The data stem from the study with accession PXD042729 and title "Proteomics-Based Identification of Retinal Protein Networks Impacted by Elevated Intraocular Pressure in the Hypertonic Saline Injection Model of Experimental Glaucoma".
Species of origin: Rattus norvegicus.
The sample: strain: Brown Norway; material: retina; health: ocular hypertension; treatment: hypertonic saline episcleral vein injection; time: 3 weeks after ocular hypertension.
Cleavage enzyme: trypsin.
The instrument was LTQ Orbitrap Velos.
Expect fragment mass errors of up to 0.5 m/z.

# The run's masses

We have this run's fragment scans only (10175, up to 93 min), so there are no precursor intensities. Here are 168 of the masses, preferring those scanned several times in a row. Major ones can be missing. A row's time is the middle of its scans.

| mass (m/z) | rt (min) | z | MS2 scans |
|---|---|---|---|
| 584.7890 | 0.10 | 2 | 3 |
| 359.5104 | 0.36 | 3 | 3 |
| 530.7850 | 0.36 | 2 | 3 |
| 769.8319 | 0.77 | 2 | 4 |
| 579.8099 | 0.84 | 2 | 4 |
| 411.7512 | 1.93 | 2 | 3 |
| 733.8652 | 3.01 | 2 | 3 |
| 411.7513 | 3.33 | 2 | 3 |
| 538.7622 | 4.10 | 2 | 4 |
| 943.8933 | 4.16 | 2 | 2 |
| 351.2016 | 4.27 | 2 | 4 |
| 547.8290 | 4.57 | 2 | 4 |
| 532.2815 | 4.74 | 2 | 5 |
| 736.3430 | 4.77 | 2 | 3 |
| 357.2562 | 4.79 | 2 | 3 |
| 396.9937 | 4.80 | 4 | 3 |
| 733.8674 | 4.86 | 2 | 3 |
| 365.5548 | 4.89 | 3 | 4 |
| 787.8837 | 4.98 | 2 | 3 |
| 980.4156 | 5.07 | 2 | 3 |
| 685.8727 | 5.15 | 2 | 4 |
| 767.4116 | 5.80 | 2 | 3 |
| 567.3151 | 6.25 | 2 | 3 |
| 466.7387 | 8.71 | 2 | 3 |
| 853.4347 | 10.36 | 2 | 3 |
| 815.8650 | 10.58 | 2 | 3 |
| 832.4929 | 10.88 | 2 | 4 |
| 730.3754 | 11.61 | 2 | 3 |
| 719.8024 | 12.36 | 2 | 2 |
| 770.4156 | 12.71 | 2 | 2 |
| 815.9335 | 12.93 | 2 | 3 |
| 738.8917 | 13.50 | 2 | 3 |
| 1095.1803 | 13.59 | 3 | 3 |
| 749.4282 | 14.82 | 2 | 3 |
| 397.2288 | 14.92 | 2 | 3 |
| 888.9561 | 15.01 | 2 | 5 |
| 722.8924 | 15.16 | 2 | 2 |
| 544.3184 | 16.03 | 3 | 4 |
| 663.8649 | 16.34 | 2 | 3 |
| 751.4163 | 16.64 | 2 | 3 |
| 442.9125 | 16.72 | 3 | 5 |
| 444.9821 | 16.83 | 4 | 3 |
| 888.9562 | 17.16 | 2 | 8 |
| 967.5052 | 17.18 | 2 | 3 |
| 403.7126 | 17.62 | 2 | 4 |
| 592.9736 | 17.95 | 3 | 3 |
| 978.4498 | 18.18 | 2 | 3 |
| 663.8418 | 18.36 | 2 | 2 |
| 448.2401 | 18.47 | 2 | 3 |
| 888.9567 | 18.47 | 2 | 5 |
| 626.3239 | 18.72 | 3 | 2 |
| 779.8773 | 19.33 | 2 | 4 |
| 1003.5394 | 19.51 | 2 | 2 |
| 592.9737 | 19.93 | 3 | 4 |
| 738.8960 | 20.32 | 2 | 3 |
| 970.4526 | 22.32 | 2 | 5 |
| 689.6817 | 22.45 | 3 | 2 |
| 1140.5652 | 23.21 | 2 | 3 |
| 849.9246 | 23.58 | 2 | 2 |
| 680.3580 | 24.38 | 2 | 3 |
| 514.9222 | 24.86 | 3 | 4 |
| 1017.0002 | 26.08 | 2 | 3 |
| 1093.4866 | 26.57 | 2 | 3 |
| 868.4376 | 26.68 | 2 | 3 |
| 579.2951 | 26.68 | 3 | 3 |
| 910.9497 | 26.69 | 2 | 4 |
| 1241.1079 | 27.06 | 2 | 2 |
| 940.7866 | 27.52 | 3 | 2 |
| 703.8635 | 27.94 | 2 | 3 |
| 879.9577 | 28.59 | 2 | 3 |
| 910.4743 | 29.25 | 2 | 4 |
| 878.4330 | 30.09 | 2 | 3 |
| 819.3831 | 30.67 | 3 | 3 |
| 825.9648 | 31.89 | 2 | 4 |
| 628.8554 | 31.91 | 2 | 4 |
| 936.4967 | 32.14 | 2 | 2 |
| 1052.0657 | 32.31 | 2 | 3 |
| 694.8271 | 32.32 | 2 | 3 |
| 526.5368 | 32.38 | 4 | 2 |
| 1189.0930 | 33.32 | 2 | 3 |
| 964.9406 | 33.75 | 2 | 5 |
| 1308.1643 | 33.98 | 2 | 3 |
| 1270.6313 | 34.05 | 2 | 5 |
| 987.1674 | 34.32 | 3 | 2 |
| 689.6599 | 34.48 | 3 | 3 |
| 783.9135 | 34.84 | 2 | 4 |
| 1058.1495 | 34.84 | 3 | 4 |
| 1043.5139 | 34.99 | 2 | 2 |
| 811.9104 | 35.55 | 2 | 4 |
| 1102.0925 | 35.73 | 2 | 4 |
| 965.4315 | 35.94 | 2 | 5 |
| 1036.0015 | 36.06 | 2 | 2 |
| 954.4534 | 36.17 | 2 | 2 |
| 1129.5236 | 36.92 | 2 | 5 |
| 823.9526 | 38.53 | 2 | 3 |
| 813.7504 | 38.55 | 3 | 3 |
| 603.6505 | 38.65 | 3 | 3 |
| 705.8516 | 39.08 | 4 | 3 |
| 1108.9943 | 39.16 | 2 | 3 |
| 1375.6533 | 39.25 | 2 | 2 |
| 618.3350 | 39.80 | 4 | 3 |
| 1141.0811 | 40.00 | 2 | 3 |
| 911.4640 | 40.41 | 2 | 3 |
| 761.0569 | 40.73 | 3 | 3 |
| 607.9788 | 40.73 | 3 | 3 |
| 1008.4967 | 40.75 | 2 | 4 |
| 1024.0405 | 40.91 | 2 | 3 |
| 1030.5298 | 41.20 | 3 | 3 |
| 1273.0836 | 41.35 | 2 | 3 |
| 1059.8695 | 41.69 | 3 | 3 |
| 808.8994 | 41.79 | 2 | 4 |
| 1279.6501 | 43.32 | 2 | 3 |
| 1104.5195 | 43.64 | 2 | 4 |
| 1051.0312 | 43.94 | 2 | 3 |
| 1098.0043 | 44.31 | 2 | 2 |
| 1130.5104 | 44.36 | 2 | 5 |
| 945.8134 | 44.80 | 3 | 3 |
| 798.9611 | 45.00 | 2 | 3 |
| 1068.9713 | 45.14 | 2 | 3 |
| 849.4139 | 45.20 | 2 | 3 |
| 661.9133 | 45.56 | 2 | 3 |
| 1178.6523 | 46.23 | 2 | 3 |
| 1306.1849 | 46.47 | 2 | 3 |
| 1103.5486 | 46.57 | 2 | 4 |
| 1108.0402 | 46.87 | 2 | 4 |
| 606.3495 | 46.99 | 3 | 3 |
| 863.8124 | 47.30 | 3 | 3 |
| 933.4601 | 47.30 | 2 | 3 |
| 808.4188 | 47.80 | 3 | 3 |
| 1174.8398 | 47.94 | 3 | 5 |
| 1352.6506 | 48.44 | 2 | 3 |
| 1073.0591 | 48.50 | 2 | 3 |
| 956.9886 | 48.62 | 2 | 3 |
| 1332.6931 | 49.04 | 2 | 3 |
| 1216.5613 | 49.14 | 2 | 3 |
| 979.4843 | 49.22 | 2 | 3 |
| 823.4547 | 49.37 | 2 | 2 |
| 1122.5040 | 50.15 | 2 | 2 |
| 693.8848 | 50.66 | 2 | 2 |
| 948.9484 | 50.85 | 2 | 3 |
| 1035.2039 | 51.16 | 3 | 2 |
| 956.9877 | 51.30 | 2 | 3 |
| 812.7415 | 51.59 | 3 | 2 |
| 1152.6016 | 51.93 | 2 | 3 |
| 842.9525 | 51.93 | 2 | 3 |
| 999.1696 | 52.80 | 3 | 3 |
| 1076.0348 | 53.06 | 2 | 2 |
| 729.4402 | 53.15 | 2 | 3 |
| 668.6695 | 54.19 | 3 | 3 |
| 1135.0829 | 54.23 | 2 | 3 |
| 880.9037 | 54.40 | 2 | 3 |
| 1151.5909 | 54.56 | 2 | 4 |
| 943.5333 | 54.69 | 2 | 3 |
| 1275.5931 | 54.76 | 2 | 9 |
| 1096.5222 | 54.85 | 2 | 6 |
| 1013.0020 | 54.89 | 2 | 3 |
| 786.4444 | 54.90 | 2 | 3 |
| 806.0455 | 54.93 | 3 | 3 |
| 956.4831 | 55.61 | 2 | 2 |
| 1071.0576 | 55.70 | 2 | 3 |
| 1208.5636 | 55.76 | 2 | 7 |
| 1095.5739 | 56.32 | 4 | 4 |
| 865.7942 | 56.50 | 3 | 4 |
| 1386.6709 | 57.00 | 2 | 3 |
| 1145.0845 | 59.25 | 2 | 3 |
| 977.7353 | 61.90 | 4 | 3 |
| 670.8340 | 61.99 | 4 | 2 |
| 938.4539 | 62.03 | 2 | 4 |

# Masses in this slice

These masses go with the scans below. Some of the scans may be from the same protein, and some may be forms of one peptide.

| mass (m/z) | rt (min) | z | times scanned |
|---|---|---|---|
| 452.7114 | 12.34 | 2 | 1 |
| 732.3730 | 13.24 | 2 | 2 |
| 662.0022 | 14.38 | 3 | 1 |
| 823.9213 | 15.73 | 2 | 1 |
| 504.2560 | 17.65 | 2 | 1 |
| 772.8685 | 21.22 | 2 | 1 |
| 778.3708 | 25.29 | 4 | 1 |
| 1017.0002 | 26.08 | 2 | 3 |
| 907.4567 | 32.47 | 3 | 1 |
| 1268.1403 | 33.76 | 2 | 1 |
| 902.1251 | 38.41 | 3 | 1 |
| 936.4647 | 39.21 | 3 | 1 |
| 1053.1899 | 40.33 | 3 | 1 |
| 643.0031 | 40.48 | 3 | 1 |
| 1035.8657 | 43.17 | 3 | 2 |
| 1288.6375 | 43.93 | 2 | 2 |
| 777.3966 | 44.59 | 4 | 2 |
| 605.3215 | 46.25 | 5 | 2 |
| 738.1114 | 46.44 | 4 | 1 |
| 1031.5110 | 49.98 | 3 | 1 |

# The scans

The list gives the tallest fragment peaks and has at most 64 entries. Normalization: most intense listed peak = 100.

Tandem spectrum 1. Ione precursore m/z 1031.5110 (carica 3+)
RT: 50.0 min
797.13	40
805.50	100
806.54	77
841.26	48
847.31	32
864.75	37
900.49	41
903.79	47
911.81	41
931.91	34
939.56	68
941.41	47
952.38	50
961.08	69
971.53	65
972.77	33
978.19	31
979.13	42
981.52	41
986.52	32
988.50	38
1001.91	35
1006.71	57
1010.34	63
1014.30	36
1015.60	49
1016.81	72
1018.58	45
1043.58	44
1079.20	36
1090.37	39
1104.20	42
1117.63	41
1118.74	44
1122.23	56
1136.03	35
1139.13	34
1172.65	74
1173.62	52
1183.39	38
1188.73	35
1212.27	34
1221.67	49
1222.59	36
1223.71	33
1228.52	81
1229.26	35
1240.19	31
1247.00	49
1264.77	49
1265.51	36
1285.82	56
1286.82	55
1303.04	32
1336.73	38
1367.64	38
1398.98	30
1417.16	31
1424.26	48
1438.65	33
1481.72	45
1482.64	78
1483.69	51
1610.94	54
Labelled peaks: 961.08 = b19++ | 1043.58 = y9 | 1172.65 = y10 | 1173.62 = y10 13C | 1229.26 = y23++ | 1285.82 = y11 | 1286.82 = y11 13C | 1417.16 = b27++ | 1482.64 = b15 | 1483.69 = b15 13C | 1610.94 = y14
Candidate: YGKDATNVGDEGGFAPNNLENKDALELLK, 90%
Source protein: a variant or close relative of Alpha-enolase (Eno1, P04764)

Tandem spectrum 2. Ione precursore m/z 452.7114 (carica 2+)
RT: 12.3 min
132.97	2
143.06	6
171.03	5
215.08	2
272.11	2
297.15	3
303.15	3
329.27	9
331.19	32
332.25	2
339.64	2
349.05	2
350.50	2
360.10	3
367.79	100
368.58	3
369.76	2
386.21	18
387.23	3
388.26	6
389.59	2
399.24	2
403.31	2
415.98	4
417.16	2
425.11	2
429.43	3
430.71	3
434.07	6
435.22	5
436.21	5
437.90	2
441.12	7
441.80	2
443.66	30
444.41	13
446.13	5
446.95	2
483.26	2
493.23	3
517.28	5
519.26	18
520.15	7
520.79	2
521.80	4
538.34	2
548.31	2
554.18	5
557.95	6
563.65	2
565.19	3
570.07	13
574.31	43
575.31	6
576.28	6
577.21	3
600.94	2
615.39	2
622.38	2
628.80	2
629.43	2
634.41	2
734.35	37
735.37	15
Labelled peaks: 143.06 = a2 | 272.11 = y2 | 303.15 = a3 | 329.27 = y3 | 331.19 = b3 | 367.79 = y7++ | 386.21 = y4 | 387.23 = y4 13C | 388.26 = b4 | 443.66 = prec-H2O++ | 517.28 = y5 | 519.26 = b5 | 520.15 = b5 13C | 548.31 = a6 | 574.31 = y6 | 575.31 = y6 13C | 576.28 = b6 | 577.21 = b6 13C | 734.35 = y7 | 735.37 = y7 13C
Candidate: GLC[Carbamidomethyl]GMGGPR, 99%
Source protein: Putative hydrolase DDAH2 (Ddah2, Q6MG60)

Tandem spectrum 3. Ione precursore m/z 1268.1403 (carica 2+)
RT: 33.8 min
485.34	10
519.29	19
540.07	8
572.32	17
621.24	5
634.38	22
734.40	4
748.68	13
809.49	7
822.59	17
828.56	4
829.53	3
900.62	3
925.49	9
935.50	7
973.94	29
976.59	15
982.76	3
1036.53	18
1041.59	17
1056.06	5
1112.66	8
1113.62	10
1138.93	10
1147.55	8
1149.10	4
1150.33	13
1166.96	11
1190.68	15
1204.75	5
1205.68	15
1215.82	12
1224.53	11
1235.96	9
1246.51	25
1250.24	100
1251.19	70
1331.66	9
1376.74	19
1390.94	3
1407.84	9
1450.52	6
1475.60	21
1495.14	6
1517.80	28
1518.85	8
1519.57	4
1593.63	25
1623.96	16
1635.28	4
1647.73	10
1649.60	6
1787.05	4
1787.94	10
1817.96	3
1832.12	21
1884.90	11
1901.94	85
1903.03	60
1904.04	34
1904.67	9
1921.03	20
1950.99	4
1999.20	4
Labelled peaks: 519.29 = y4 | 634.38 = y5 | 982.76 = y17-H2O++ | 1147.55 = y9 | 1204.75 = b13 | 1331.66 = y11 | 1517.80 = b16 | 1518.85 = b16 13C | 1623.96 = y13 | 1787.05 = b18 | 1884.90 = b19-NH3 | 1901.94 = b19 | 1903.03 = b19 13C
Candidate: AAVPSGASTGIYEALELRDN[Deamidated]DKTR, 40%
Source protein: Alpha-enolase (Eno1, P04764), if the peptide is right

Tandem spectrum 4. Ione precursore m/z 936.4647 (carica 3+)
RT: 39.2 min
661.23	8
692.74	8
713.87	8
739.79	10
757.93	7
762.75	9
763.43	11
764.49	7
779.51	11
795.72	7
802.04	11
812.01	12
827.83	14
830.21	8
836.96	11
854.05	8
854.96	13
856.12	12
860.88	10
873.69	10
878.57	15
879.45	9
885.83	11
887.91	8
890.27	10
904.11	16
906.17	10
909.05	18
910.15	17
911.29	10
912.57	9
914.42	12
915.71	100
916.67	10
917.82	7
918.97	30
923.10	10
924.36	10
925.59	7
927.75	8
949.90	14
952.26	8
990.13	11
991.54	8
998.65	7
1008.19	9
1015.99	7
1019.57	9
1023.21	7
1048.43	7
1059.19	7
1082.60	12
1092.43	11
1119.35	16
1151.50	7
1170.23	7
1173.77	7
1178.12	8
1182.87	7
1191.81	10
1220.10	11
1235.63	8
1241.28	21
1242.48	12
Labelled peaks: 763.43 = y7 | 878.57 = y8 | 879.45 = y8 13C | 998.65 = y17++ | 1023.21 = b17++ | 1191.81 = y20++ | 1241.28 = y21++
Candidate: LNVVEQEKIDQLM[Oxidation]IEMDGTENKSK, 40%; else LNVVEQEKIDQLMIEM[Oxidation]DGTENKSK, 20%
Source protein: Alpha-enolase (Eno1, P04764), if the peptide is right

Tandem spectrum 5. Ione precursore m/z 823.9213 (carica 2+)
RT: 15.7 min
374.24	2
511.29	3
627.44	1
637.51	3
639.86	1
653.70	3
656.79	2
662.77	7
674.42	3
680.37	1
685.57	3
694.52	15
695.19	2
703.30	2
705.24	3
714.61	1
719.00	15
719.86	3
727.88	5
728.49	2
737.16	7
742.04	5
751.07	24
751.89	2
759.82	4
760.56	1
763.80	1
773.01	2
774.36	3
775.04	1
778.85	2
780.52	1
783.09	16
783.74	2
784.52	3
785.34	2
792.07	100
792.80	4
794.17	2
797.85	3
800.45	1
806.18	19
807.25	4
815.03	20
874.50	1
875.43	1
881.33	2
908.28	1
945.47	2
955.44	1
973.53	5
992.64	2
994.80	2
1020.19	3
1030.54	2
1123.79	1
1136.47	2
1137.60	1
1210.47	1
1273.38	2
Labelled peaks: 374.24 = y3 | 511.29 = y4 | 694.52 = b12++ | 815.03 = prec-H2O++ | 874.50 = b8 | 1030.54 = y9
Candidate: EAM[Oxidation]RIGAEVYHNLK, 99%
Source protein: Alpha-enolase (Eno1, P04764)

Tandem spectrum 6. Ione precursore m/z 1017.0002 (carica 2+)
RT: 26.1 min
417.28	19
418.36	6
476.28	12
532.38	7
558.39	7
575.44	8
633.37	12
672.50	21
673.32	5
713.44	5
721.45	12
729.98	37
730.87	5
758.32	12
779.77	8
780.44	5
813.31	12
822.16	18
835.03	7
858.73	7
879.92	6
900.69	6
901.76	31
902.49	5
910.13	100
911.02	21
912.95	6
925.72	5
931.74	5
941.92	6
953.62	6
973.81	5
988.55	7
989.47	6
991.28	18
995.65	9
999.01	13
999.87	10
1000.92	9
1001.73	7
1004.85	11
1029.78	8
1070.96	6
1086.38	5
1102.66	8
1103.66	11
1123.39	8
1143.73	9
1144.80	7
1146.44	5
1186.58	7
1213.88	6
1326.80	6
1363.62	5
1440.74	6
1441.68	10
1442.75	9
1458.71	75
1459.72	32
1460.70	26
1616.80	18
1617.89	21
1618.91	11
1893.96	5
Labelled peaks: 417.28 = y4 | 418.36 = y4 13C | 558.39 = b6-H2O | 633.37 = y6 or b7 | 758.32 = y16++ | 879.92 = b19++ | 988.55 = y20++ | 1440.74 = y15-NH3 | 1616.80 = b17 | 1617.89 = b17 13C
Candidate: GLC[Carbamidomethyl]GMGGPRTVVAGSSEAAQK, 90%
Source protein: Putative hydrolase DDAH2 (Ddah2, Q6MG60)

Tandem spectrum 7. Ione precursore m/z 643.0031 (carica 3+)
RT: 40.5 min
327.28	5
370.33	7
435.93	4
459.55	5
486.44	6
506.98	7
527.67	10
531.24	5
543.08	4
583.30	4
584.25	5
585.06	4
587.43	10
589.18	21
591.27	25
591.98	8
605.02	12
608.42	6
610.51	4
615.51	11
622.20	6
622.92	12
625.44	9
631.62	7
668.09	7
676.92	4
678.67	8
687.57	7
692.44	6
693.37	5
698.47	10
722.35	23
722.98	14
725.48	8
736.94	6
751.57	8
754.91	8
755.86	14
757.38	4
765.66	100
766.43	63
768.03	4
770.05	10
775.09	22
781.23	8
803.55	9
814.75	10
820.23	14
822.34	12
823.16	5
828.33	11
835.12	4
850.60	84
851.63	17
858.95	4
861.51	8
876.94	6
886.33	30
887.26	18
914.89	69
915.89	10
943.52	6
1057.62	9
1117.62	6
Labelled peaks: 591.27 = y16+++ | 678.67 = y11++ | 722.35 = y12++ | 757.38 = y6 | 765.66 = y13++ | 822.34 = y14++ | 850.60 = y15++ | 886.33 = y16++ | 914.89 = y17++ | 1057.62 = b11
Candidate: VGAGLSSLC[Carbamidomethyl]LVLSTRPHC[Carbamidomethyl], 99%
Source protein: Putative hydrolase DDAH2 (Ddah2, Q6MG60)

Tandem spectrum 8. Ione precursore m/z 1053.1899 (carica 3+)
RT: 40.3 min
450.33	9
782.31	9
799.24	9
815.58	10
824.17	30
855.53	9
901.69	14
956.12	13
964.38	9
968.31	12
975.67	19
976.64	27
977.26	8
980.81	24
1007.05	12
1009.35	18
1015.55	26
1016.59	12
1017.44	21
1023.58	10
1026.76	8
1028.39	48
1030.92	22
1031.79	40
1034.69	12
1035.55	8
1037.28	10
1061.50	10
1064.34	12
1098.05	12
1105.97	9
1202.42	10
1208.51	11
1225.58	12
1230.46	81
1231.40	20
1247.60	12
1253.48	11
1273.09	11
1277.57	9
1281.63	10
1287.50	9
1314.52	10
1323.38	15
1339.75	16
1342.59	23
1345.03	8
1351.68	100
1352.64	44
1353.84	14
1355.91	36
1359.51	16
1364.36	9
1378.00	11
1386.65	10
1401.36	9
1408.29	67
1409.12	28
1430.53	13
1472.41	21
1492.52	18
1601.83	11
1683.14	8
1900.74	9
Labelled peaks: 782.31 = b8-NH3 | 799.24 = b8 or b15-H2O++ | 964.38 = b18++ | 1015.55 = y18++ or b10 | 1028.39 = y9 | 1230.46 = y11 | 1231.40 = y11 13C | 1323.38 = y24++ | 1351.68 = y25++ | 1408.29 = y26++ | 1492.52 = b28++
Candidate: VNQIGSVTESLQAC[Carbamidomethyl]KLAQSN[Deamidated]GWGVMVSHR, 30%; else VN[Deamidated]QIGSVTESLQAC[Carbamidomethyl]KLAQSNGWGVMVSHR, 20%; else VNQ[Deamidated]IGSVTESLQAC[Carbamidomethyl]KLAQSNGWGVMVSHR, 5%; else VNQIGSVTESIQAC[Carbamidomethyl]KLAQSN[Deamidated]GWGVMVSHR, 5%
Source protein: Alpha-enolase (Eno1, P04764) (or a close relative), if the peptide is right

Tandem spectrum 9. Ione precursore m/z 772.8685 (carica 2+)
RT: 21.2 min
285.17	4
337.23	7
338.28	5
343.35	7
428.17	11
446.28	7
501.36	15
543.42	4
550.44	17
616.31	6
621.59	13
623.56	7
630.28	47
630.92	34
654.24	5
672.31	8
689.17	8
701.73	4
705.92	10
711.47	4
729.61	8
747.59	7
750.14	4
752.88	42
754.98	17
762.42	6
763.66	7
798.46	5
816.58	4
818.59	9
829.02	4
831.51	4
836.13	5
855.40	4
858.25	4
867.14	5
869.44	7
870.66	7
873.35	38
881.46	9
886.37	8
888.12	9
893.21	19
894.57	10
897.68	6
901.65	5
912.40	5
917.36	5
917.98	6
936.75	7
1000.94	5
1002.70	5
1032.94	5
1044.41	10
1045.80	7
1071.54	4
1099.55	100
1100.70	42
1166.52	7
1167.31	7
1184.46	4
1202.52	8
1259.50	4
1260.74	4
Labelled peaks: 343.35 = y3 | 428.17 = b4-H2O | 446.28 = b4 | 501.36 = y5 | 543.42 = b5 | 550.44 = y11++ | 616.31 = y6 | 621.59 = y12-H2O++ | 630.28 = y12++ | 654.24 = b6-H2O | 672.31 = b6 | 729.61 = y7 | 855.40 = y9-H2O | 873.35 = y9 | 1002.70 = y10 | 1044.41 = b10 | 1099.55 = y11 | 1100.70 = y11 13C | 1184.46 = b12-H2O | 1202.52 = b12 | 1259.50 = y12
Candidate: EGVC[Carbamidomethyl]PEGSIDSAPVK, 99%
Source protein: Serotransferrin (Tf, P12346)

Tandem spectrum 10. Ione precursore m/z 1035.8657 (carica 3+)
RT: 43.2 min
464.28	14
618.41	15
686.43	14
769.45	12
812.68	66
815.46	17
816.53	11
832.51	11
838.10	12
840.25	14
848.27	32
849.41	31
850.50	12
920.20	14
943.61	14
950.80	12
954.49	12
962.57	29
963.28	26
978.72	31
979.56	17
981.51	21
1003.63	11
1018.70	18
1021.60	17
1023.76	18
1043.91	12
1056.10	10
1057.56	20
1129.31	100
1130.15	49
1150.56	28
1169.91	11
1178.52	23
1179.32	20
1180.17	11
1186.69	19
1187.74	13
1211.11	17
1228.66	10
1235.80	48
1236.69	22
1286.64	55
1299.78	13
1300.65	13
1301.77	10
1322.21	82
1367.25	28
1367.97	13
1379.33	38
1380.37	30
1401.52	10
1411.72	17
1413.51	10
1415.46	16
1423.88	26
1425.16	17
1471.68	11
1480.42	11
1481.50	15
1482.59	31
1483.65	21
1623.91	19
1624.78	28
Labelled peaks: 464.28 = b4 | 686.43 = y6 | 812.68 = y14++ | 815.46 = y7 | 816.53 = y7 13C | 848.27 = y15++ | 943.61 = y8 | 978.72 = y18++ | 1021.60 = b10 | 1057.56 = y9 | 1129.31 = y21++ | 1150.56 = b11 | 1178.52 = y22++ | 1186.69 = y10 | 1187.74 = y10 13C | 1235.80 = y23++ | 1286.64 = y24++ | 1299.78 = y11 | 1300.65 = y11 13C | 1367.25 = b26++ | 1379.33 = y26++ | 1411.72 = b14 | 1423.88 = b27++ | 1480.42 = b28++ | 1482.59 = b15 | 1483.65 = b15 13C | 1623.91 = y14
Candidate: YGKDATNVGDEGGFAPNILENKEALELLK, 99%
Source protein: Alpha-enolase (Eno1, P04764)

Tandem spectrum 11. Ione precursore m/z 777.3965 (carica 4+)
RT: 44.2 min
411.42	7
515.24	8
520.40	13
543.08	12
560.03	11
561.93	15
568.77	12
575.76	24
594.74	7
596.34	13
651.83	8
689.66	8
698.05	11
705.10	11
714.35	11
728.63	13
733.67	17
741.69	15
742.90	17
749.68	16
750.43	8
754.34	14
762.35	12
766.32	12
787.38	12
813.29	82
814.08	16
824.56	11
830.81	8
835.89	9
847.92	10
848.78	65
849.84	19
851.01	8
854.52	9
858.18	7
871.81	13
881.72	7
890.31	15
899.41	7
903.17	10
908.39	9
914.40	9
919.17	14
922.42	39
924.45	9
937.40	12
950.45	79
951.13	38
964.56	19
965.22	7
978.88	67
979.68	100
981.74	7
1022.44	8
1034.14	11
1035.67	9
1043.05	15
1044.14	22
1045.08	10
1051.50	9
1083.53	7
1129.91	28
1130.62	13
Labelled peaks: 575.76 = b11++ | 741.69 = b15++ | 813.29 = y14++ | 847.92 = b17++ | 848.78 = y15++ | 858.18 = y24+++ | 922.42 = y16++ | 950.45 = y17++ | 978.88 = y18++ | 1129.91 = y21++
Candidate: YGKDATNVGDEGGFAPN[Deamidated]ILENKEALELLK, 60%; else YGKDATNVGDEGGFAPNILEN[Deamidated]KEALELLK, 25%
Source protein: Alpha-enolase (Eno1, P04764)

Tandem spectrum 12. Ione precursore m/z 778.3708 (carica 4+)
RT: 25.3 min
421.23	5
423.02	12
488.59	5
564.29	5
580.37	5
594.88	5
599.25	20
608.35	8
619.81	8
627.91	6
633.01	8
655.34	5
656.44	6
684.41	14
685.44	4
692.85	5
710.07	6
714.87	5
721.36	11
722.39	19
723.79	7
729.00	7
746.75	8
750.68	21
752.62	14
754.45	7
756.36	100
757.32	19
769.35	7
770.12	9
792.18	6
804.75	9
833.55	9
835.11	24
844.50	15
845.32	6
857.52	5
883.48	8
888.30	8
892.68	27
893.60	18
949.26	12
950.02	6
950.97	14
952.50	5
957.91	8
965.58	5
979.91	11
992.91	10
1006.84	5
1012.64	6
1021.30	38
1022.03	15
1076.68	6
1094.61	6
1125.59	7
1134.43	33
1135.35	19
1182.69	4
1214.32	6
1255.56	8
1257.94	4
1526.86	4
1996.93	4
Labelled peaks: 423.02 = b7++ | 564.29 = b10++ | 684.41 = b6 | 685.44 = b6 13C | 769.35 = y6 | 835.11 = y14++ | 844.50 = b7 | 845.32 = b7 13C | 883.48 = y15-H2O++ | 892.68 = y15++ | 949.26 = y16++ | 950.97 = y25-H2O+++ | 992.91 = y17++ | 1021.30 = y18++ | 1076.68 = y19-H2O++ | 1134.43 = y20++
Candidate: NQREGVC[Carbamidomethyl]PEGSIDSAPVKWC[Carbamidomethyl]ALSHQER, 99%
Source protein: Serotransferrin (Tf, P12346)

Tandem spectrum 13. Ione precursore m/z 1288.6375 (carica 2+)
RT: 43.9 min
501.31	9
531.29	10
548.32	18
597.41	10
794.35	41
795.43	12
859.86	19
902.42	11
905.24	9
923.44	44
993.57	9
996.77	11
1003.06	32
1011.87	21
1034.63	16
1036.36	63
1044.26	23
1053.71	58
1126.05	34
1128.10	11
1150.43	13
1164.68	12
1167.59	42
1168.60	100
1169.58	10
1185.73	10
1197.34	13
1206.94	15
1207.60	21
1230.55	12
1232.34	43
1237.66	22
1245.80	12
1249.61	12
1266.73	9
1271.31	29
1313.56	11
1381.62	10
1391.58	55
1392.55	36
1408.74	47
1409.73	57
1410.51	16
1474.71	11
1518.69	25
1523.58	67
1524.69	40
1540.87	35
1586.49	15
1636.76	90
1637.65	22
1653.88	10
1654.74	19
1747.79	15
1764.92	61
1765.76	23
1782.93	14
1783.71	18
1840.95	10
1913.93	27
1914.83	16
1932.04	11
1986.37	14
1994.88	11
Labelled peaks: 531.29 = y5-NH3 | 548.32 = y5 | 794.35 = y7 | 923.44 = y8 | 1011.87 = y17++ | 1036.36 = y9 | 1053.71 = b9 | 1150.43 = y10-NH3 or b10-H2O | 1167.59 = y10 | 1168.60 = b10 | 1169.58 = b10 13C | 1232.34 = y21++ | 1408.74 = y12 | 1409.73 = b12 | 1523.58 = y13 | 1524.69 = y13 13C | 1540.87 = b13 | 1636.76 = y14 | 1637.65 = y14 13C | 1653.88 = b14 | 1747.79 = y15-NH3 | 1764.92 = y15 | 1765.76 = y15 13C | 1782.93 = b15 | 1913.93 = b16 | 1914.83 = b16 13C
Candidate: LNVVEQEKIDQLMIEMDGTENK, 99%
Source protein: Alpha-enolase (Eno1, P04764)

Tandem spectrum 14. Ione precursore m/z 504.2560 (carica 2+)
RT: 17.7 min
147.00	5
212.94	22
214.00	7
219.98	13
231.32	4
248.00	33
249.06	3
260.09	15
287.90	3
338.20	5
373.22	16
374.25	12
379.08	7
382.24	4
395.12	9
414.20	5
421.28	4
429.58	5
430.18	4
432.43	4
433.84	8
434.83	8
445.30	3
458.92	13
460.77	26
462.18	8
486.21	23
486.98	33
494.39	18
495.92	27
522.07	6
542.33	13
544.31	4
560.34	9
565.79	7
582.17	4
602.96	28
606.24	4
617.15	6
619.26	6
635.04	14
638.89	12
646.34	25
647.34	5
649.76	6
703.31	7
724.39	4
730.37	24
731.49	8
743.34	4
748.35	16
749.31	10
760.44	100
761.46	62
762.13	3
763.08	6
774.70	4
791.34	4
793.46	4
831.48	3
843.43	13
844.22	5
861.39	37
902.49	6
Labelled peaks: 147.00 = y1 | 219.98 = a2 | 248.00 = b2 | 260.09 = y2 | 373.22 = y3 | 460.77 = y7++ | 486.21 = y4 | 522.07 = b4 | 617.15 = b5-H2O | 635.04 = b5 | 646.34 = y5 | 647.34 = y5 13C | 730.37 = b6-H2O | 731.49 = b6-H2O 13C | 743.34 = y6-NH3 | 748.35 = b6 | 749.31 = b6 13C | 760.44 = y6 | 761.46 = y6 13C | 843.43 = b7-H2O | 861.39 = b7
Candidate: SC[Carbamidomethyl]NC[Carbamidomethyl]LLLK, 99%
Source protein: Alpha-enolase (Eno1, P04764)

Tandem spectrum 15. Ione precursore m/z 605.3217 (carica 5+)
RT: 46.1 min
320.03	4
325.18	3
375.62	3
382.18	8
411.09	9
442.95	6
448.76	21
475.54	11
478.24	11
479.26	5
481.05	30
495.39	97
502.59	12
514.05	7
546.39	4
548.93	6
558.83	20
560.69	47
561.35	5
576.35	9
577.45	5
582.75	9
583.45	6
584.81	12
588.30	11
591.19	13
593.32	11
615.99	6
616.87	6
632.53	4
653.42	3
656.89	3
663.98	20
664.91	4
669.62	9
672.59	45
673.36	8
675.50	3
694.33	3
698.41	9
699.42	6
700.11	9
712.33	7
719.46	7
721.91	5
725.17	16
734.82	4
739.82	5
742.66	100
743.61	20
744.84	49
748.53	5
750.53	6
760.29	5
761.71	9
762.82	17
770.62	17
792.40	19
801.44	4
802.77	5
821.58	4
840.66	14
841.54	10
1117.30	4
Labelled peaks: 478.24 = y10++ | 495.39 = y15+++ | 560.69 = y17+++ | 584.81 = y12++ | 593.32 = a6 | 615.99 = b12++ | 672.59 = b13++ | 742.66 = y15++ | 744.84 = y22+++ | 761.71 = b15-H2O++ | 770.62 = b15++ | 792.40 = b8 | 840.66 = y17++
Candidate: HIADLAGNPEVILPVPAFNVIN[Deamidated]GGSHAGNK, 45%; else HIADLAGNPEVILPVPAFNVINGGSHAGN[Deamidated]K, 15%; else HIADLAGNPEVILPVPAFN[Deamidated]VINGGSHAGNK, 15%
Source protein: Alpha-enolase (Eno1, P04764), if the peptide is right

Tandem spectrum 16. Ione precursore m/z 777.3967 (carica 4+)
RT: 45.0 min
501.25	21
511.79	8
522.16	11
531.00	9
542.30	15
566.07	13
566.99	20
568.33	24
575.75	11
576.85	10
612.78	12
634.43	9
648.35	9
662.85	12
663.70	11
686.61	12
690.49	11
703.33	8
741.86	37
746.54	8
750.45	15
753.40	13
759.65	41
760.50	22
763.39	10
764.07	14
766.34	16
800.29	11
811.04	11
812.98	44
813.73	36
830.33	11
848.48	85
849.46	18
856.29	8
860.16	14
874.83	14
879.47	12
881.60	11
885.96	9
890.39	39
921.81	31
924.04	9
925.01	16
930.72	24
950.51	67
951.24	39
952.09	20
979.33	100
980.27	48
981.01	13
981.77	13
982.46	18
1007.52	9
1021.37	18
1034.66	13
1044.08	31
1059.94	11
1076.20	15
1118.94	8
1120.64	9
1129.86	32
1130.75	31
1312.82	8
Labelled peaks: 575.75 = b11++ | 686.61 = y6 | 741.86 = b15++ | 750.45 = b7 | 812.98 = y14++ | 848.48 = y15++ | 921.81 = y16++ | 950.51 = y17++ | 979.33 = y18++ | 1021.37 = b10 | 1129.86 = y21++
Candidate: YGKDATNVGDEGGFAPN[Deamidated]ILENKEALELLK, 40%; else YGKDATNVGDEGGFAPNILEN[Deamidated]KEALELLK, 40%
Source protein: Alpha-enolase (Eno1, P04764)

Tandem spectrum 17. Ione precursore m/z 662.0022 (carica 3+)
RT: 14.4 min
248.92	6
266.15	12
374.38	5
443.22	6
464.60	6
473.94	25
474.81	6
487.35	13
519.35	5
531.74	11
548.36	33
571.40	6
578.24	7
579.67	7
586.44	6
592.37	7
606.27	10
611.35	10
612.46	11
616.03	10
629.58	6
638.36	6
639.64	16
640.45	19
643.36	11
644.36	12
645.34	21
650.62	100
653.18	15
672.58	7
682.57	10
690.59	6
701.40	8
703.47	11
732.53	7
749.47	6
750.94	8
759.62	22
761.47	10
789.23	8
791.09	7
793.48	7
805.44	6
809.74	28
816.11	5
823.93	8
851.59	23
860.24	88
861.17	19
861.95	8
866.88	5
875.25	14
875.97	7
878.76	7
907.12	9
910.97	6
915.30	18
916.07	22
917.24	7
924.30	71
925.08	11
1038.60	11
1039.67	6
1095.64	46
Labelled peaks: 266.15 = b2 | 473.94 = y9++ | 531.74 = y10++ | 548.36 = b10++ | 612.46 = b11++ | 690.59 = b6-H2O | 703.47 = y13++ | 761.47 = y7 | 791.09 = b15++ | 805.44 = b7-NH3 | 809.74 = y15++ | 860.24 = y16++ | 875.25 = b16-H2O++ | 924.30 = y17++ | 1038.60 = b9 | 1039.67 = b9 13C | 1095.64 = b10
Candidate: HQTVLENTN[Deamidated]GKNTAAWAK, 90%; else HQTVLEN[Deamidated]TNGKNTAAWAK, 10%
Source protein: Serotransferrin (Tf, P12346)

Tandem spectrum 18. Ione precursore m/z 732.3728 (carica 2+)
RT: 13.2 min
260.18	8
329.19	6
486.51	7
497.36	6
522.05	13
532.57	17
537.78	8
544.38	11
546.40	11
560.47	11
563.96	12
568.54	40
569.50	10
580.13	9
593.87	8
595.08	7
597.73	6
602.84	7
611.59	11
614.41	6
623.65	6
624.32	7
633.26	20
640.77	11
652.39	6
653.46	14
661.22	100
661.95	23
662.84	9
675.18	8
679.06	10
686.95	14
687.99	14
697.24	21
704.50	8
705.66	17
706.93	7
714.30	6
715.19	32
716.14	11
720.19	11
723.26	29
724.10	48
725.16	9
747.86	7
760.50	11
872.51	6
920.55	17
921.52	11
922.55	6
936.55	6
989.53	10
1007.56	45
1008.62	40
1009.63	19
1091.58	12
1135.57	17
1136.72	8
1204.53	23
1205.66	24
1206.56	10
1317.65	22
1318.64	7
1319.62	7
Compared with scan 14, this peptide measures about 456.23 Da heavier. The peaks in common include scan 14's y2, y4 and y6. Moved by the same mass: that scan's b5 to 1091.58 (b10 here), b6 to 1204.53 (b11 here), b7 to 1317.65 (b12 here).
Labelled peaks: 260.18 = y2 | 329.19 = b4 | 486.51 = y4 | 544.38 = b6 | 546.40 = b10++ | 568.54 = y9++ | 602.84 = b11++ | 652.39 = y11-H2O++ | 661.22 = y11++ | 687.99 = y12-H2O++ | 723.26 = prec-H2O++ | 760.50 = y6 | 920.55 = y7 | 921.52 = y7 13C | 989.53 = y8-H2O | 1007.56 = y8 | 1091.58 = b10 | 1135.57 = y9 | 1136.72 = y9 13C | 1204.53 = b11 | 1317.65 = b12 | 1318.64 = b12 13C
Candidate: AAGEKSC[Carbamidomethyl]NC[Carbamidomethyl]LLLK, 99%
Source protein: Alpha-enolase (Eno1, P04764)

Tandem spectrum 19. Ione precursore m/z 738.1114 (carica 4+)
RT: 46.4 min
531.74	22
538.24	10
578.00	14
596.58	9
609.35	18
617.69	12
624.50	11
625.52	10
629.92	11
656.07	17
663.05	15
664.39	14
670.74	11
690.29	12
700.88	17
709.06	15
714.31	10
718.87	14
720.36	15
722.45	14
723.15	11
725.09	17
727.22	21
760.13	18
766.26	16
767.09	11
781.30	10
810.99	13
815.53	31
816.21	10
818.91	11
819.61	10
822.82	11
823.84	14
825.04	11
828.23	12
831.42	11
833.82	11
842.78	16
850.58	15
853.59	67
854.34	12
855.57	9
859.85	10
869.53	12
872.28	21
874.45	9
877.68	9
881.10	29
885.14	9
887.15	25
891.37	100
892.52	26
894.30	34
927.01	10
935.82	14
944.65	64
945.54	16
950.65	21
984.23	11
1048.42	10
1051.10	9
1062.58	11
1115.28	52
Labelled peaks: 538.24 = y4 | 609.35 = y5 | 720.36 = y12++ | 722.45 = y6 | 815.53 = y21+++ | 850.58 = y7 | 853.59 = y22+++ | 869.53 = b7 | 877.68 = y15++ | 891.37 = y23+++ | 894.30 = b15++ | 944.65 = b16++ | 1062.58 = y9
Candidate: YDLDFKSPDDASRYITPDQLADLYK, 99%
Source protein: Alpha-enolase (Eno1, P04764)

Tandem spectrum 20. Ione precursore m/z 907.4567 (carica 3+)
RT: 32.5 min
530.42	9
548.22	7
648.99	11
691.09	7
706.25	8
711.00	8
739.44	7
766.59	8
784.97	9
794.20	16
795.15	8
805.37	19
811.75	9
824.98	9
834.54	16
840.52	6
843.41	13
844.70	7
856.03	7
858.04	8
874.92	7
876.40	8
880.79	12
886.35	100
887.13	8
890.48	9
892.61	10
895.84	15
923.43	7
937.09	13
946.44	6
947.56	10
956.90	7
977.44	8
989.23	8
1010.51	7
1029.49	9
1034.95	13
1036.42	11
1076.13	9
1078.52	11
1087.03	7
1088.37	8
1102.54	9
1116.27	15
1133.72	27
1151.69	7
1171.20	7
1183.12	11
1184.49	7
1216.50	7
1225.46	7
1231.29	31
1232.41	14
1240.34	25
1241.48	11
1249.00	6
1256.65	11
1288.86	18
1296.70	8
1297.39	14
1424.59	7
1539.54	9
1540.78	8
Relative to scan 13, this peptide measures about 144.09 Da heavier. The peaks in common include that scan's y5, y7 and y9.
Labelled peaks: 548.22 = y5 | 648.99 = b11++ or y11++ | 794.20 = y7 | 795.15 = y7 13C | 843.41 = b14++ | 946.44 = y16-H2O++ | 1010.51 = y17-H2O++ | 1029.49 = b17++ | 1036.42 = y9 | 1087.03 = b18++ | 1133.72 = y19++ | 1183.12 = y20++ | 1240.34 = y21++ | 1539.54 = y13
Candidate: KLNVVEQEKIDQLM[Oxidation]IEMDGTENK, 98%
Source protein: Alpha-enolase (Eno1, P04764)

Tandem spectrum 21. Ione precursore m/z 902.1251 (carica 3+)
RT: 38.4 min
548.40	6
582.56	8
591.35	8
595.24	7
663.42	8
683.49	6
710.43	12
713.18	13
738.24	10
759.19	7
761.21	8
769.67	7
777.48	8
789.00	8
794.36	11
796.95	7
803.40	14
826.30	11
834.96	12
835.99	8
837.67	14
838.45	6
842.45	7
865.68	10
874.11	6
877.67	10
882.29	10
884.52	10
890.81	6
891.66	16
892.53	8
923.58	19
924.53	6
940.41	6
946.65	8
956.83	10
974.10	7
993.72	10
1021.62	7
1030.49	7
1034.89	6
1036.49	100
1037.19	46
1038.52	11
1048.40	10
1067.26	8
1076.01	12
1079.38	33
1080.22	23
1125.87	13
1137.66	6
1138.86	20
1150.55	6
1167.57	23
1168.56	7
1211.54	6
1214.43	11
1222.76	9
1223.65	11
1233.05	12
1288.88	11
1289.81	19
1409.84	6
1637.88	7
Relative to scan 20, the neutral mass is about 15.99 Da lighter. Recurring here: scan 20's y5, y7 and y9. Shifted by that mass, divided by the ion's charge: that scan's b14++ to 834.96, b17++ to 1021.62, b18++ to 1079.38, y19++ to 1125.87.
Labelled peaks: 548.40 = y5 | 591.35 = b10++ | 663.42 = y6 | 683.49 = b6 | 713.18 = b12++ | 769.67 = b13++ | 794.36 = y7 | 834.96 = b14++ | 874.11 = y15-H2O++ | 891.66 = b15++ | 923.58 = y8 or b8-NH3 | 940.41 = b8 | 1021.62 = b17++ | 1036.49 = y9 | 1076.01 = y18++ | 1079.38 = b18++ | 1125.87 = y19++ | 1150.55 = y10-NH3 | 1167.57 = y10 | 1168.56 = y10 13C | 1222.76 = b21++ | 1288.88 = y22++
Candidate: KLNVVEQEKIDQLMIEMDGTENK, 99%
Source protein: Alpha-enolase (Eno1, P04764)

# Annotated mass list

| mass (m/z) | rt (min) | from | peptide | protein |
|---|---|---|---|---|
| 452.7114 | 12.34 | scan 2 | GLC[Carbamidomethyl]GMGGPR | Ddah2 |
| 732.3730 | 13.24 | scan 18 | AAGEKSC[Carbamidomethyl]NC[Carbamidomethyl]LLLK | Eno1 |
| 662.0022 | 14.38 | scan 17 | HQTVLENTN[Deamidated]GKNTAAWAK (site uncertain) | Tf |
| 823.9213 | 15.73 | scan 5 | EAM[Oxidation]RIGAEVYHNLK | Eno1 |
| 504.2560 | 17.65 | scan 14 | SC[Carbamidomethyl]NC[Carbamidomethyl]LLLK | Eno1 |
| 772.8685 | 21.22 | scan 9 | EGVC[Carbamidomethyl]PEGSIDSAPVK | Tf |
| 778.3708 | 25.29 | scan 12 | NQREGVC[Carbamidomethyl]PEGSIDSAPVKWC[Carbamidomethyl]ALSHQER | Tf |
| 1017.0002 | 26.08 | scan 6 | GLC[Carbamidomethyl]GMGGPRTVVAGSSEAAQK | Ddah2 |
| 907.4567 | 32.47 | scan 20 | KLNVVEQEKIDQLM[Oxidation]IEMDGTENK | Eno1 |
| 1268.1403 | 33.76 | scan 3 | AAVPSGASTGIYEALELRDN[Deamidated]DKTR (only a guess) | Eno1, if the peptide is right |
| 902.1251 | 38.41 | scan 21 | KLNVVEQEKIDQLMIEMDGTENK | Eno1 |
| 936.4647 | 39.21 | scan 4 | LNVVEQEKIDQLM[Oxidation]IEMDGTENKSK (only a guess) | Eno1, if the peptide is right |
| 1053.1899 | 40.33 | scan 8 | VNQIGSVTESLQAC[Carbamidomethyl]KLAQSN[Deamidated]GWGVMVSHR (only a guess) | Eno1 (or a close relative), if the peptide is right |
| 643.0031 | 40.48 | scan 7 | VGAGLSSLC[Carbamidomethyl]LVLSTRPHC[Carbamidomethyl] | Ddah2 |
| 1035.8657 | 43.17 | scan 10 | YGKDATNVGDEGGFAPNILENKEALELLK | Eno1 |
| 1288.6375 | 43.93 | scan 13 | LNVVEQEKIDQLMIEMDGTENK | Eno1 |
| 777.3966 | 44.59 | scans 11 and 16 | YGKDATNVGDEGGFAPN[Deamidated]ILENKEALELLK (site uncertain) | Eno1 |
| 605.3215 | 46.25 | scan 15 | HIADLAGNPEVILPVPAFNVIN[Deamidated]GGSHAGNK (only a guess) | Eno1, if the peptide is right |
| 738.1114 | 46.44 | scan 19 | YDLDFKSPDDASRYITPDQLADLYK | Eno1 |
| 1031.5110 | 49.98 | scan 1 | YGKDATNVGDEGGFAPNNLENKDALELLK | a variant or close relative of Eno1 |

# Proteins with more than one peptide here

- Scans 1, 5, 10, 11, 13, 14, 16, 18, 19, 20 and 21: 8 peptides of Alpha-enolase (Eno1, P04764) or of its close relatives. Scans 3, 4, 8 and 15 may belong here too.
- Scans 2, 6 and 7: 3 peptides of Putative hydrolase DDAH2 (Ddah2, Q6MG60). These scans cover residues 174-194 and 268-285 of its 285 residues.
- Scans 9, 12 and 17: 3 peptides of Serotransferrin (Tf, P12346). These scans cover residues 344-370 and 554-571 of its 698 residues.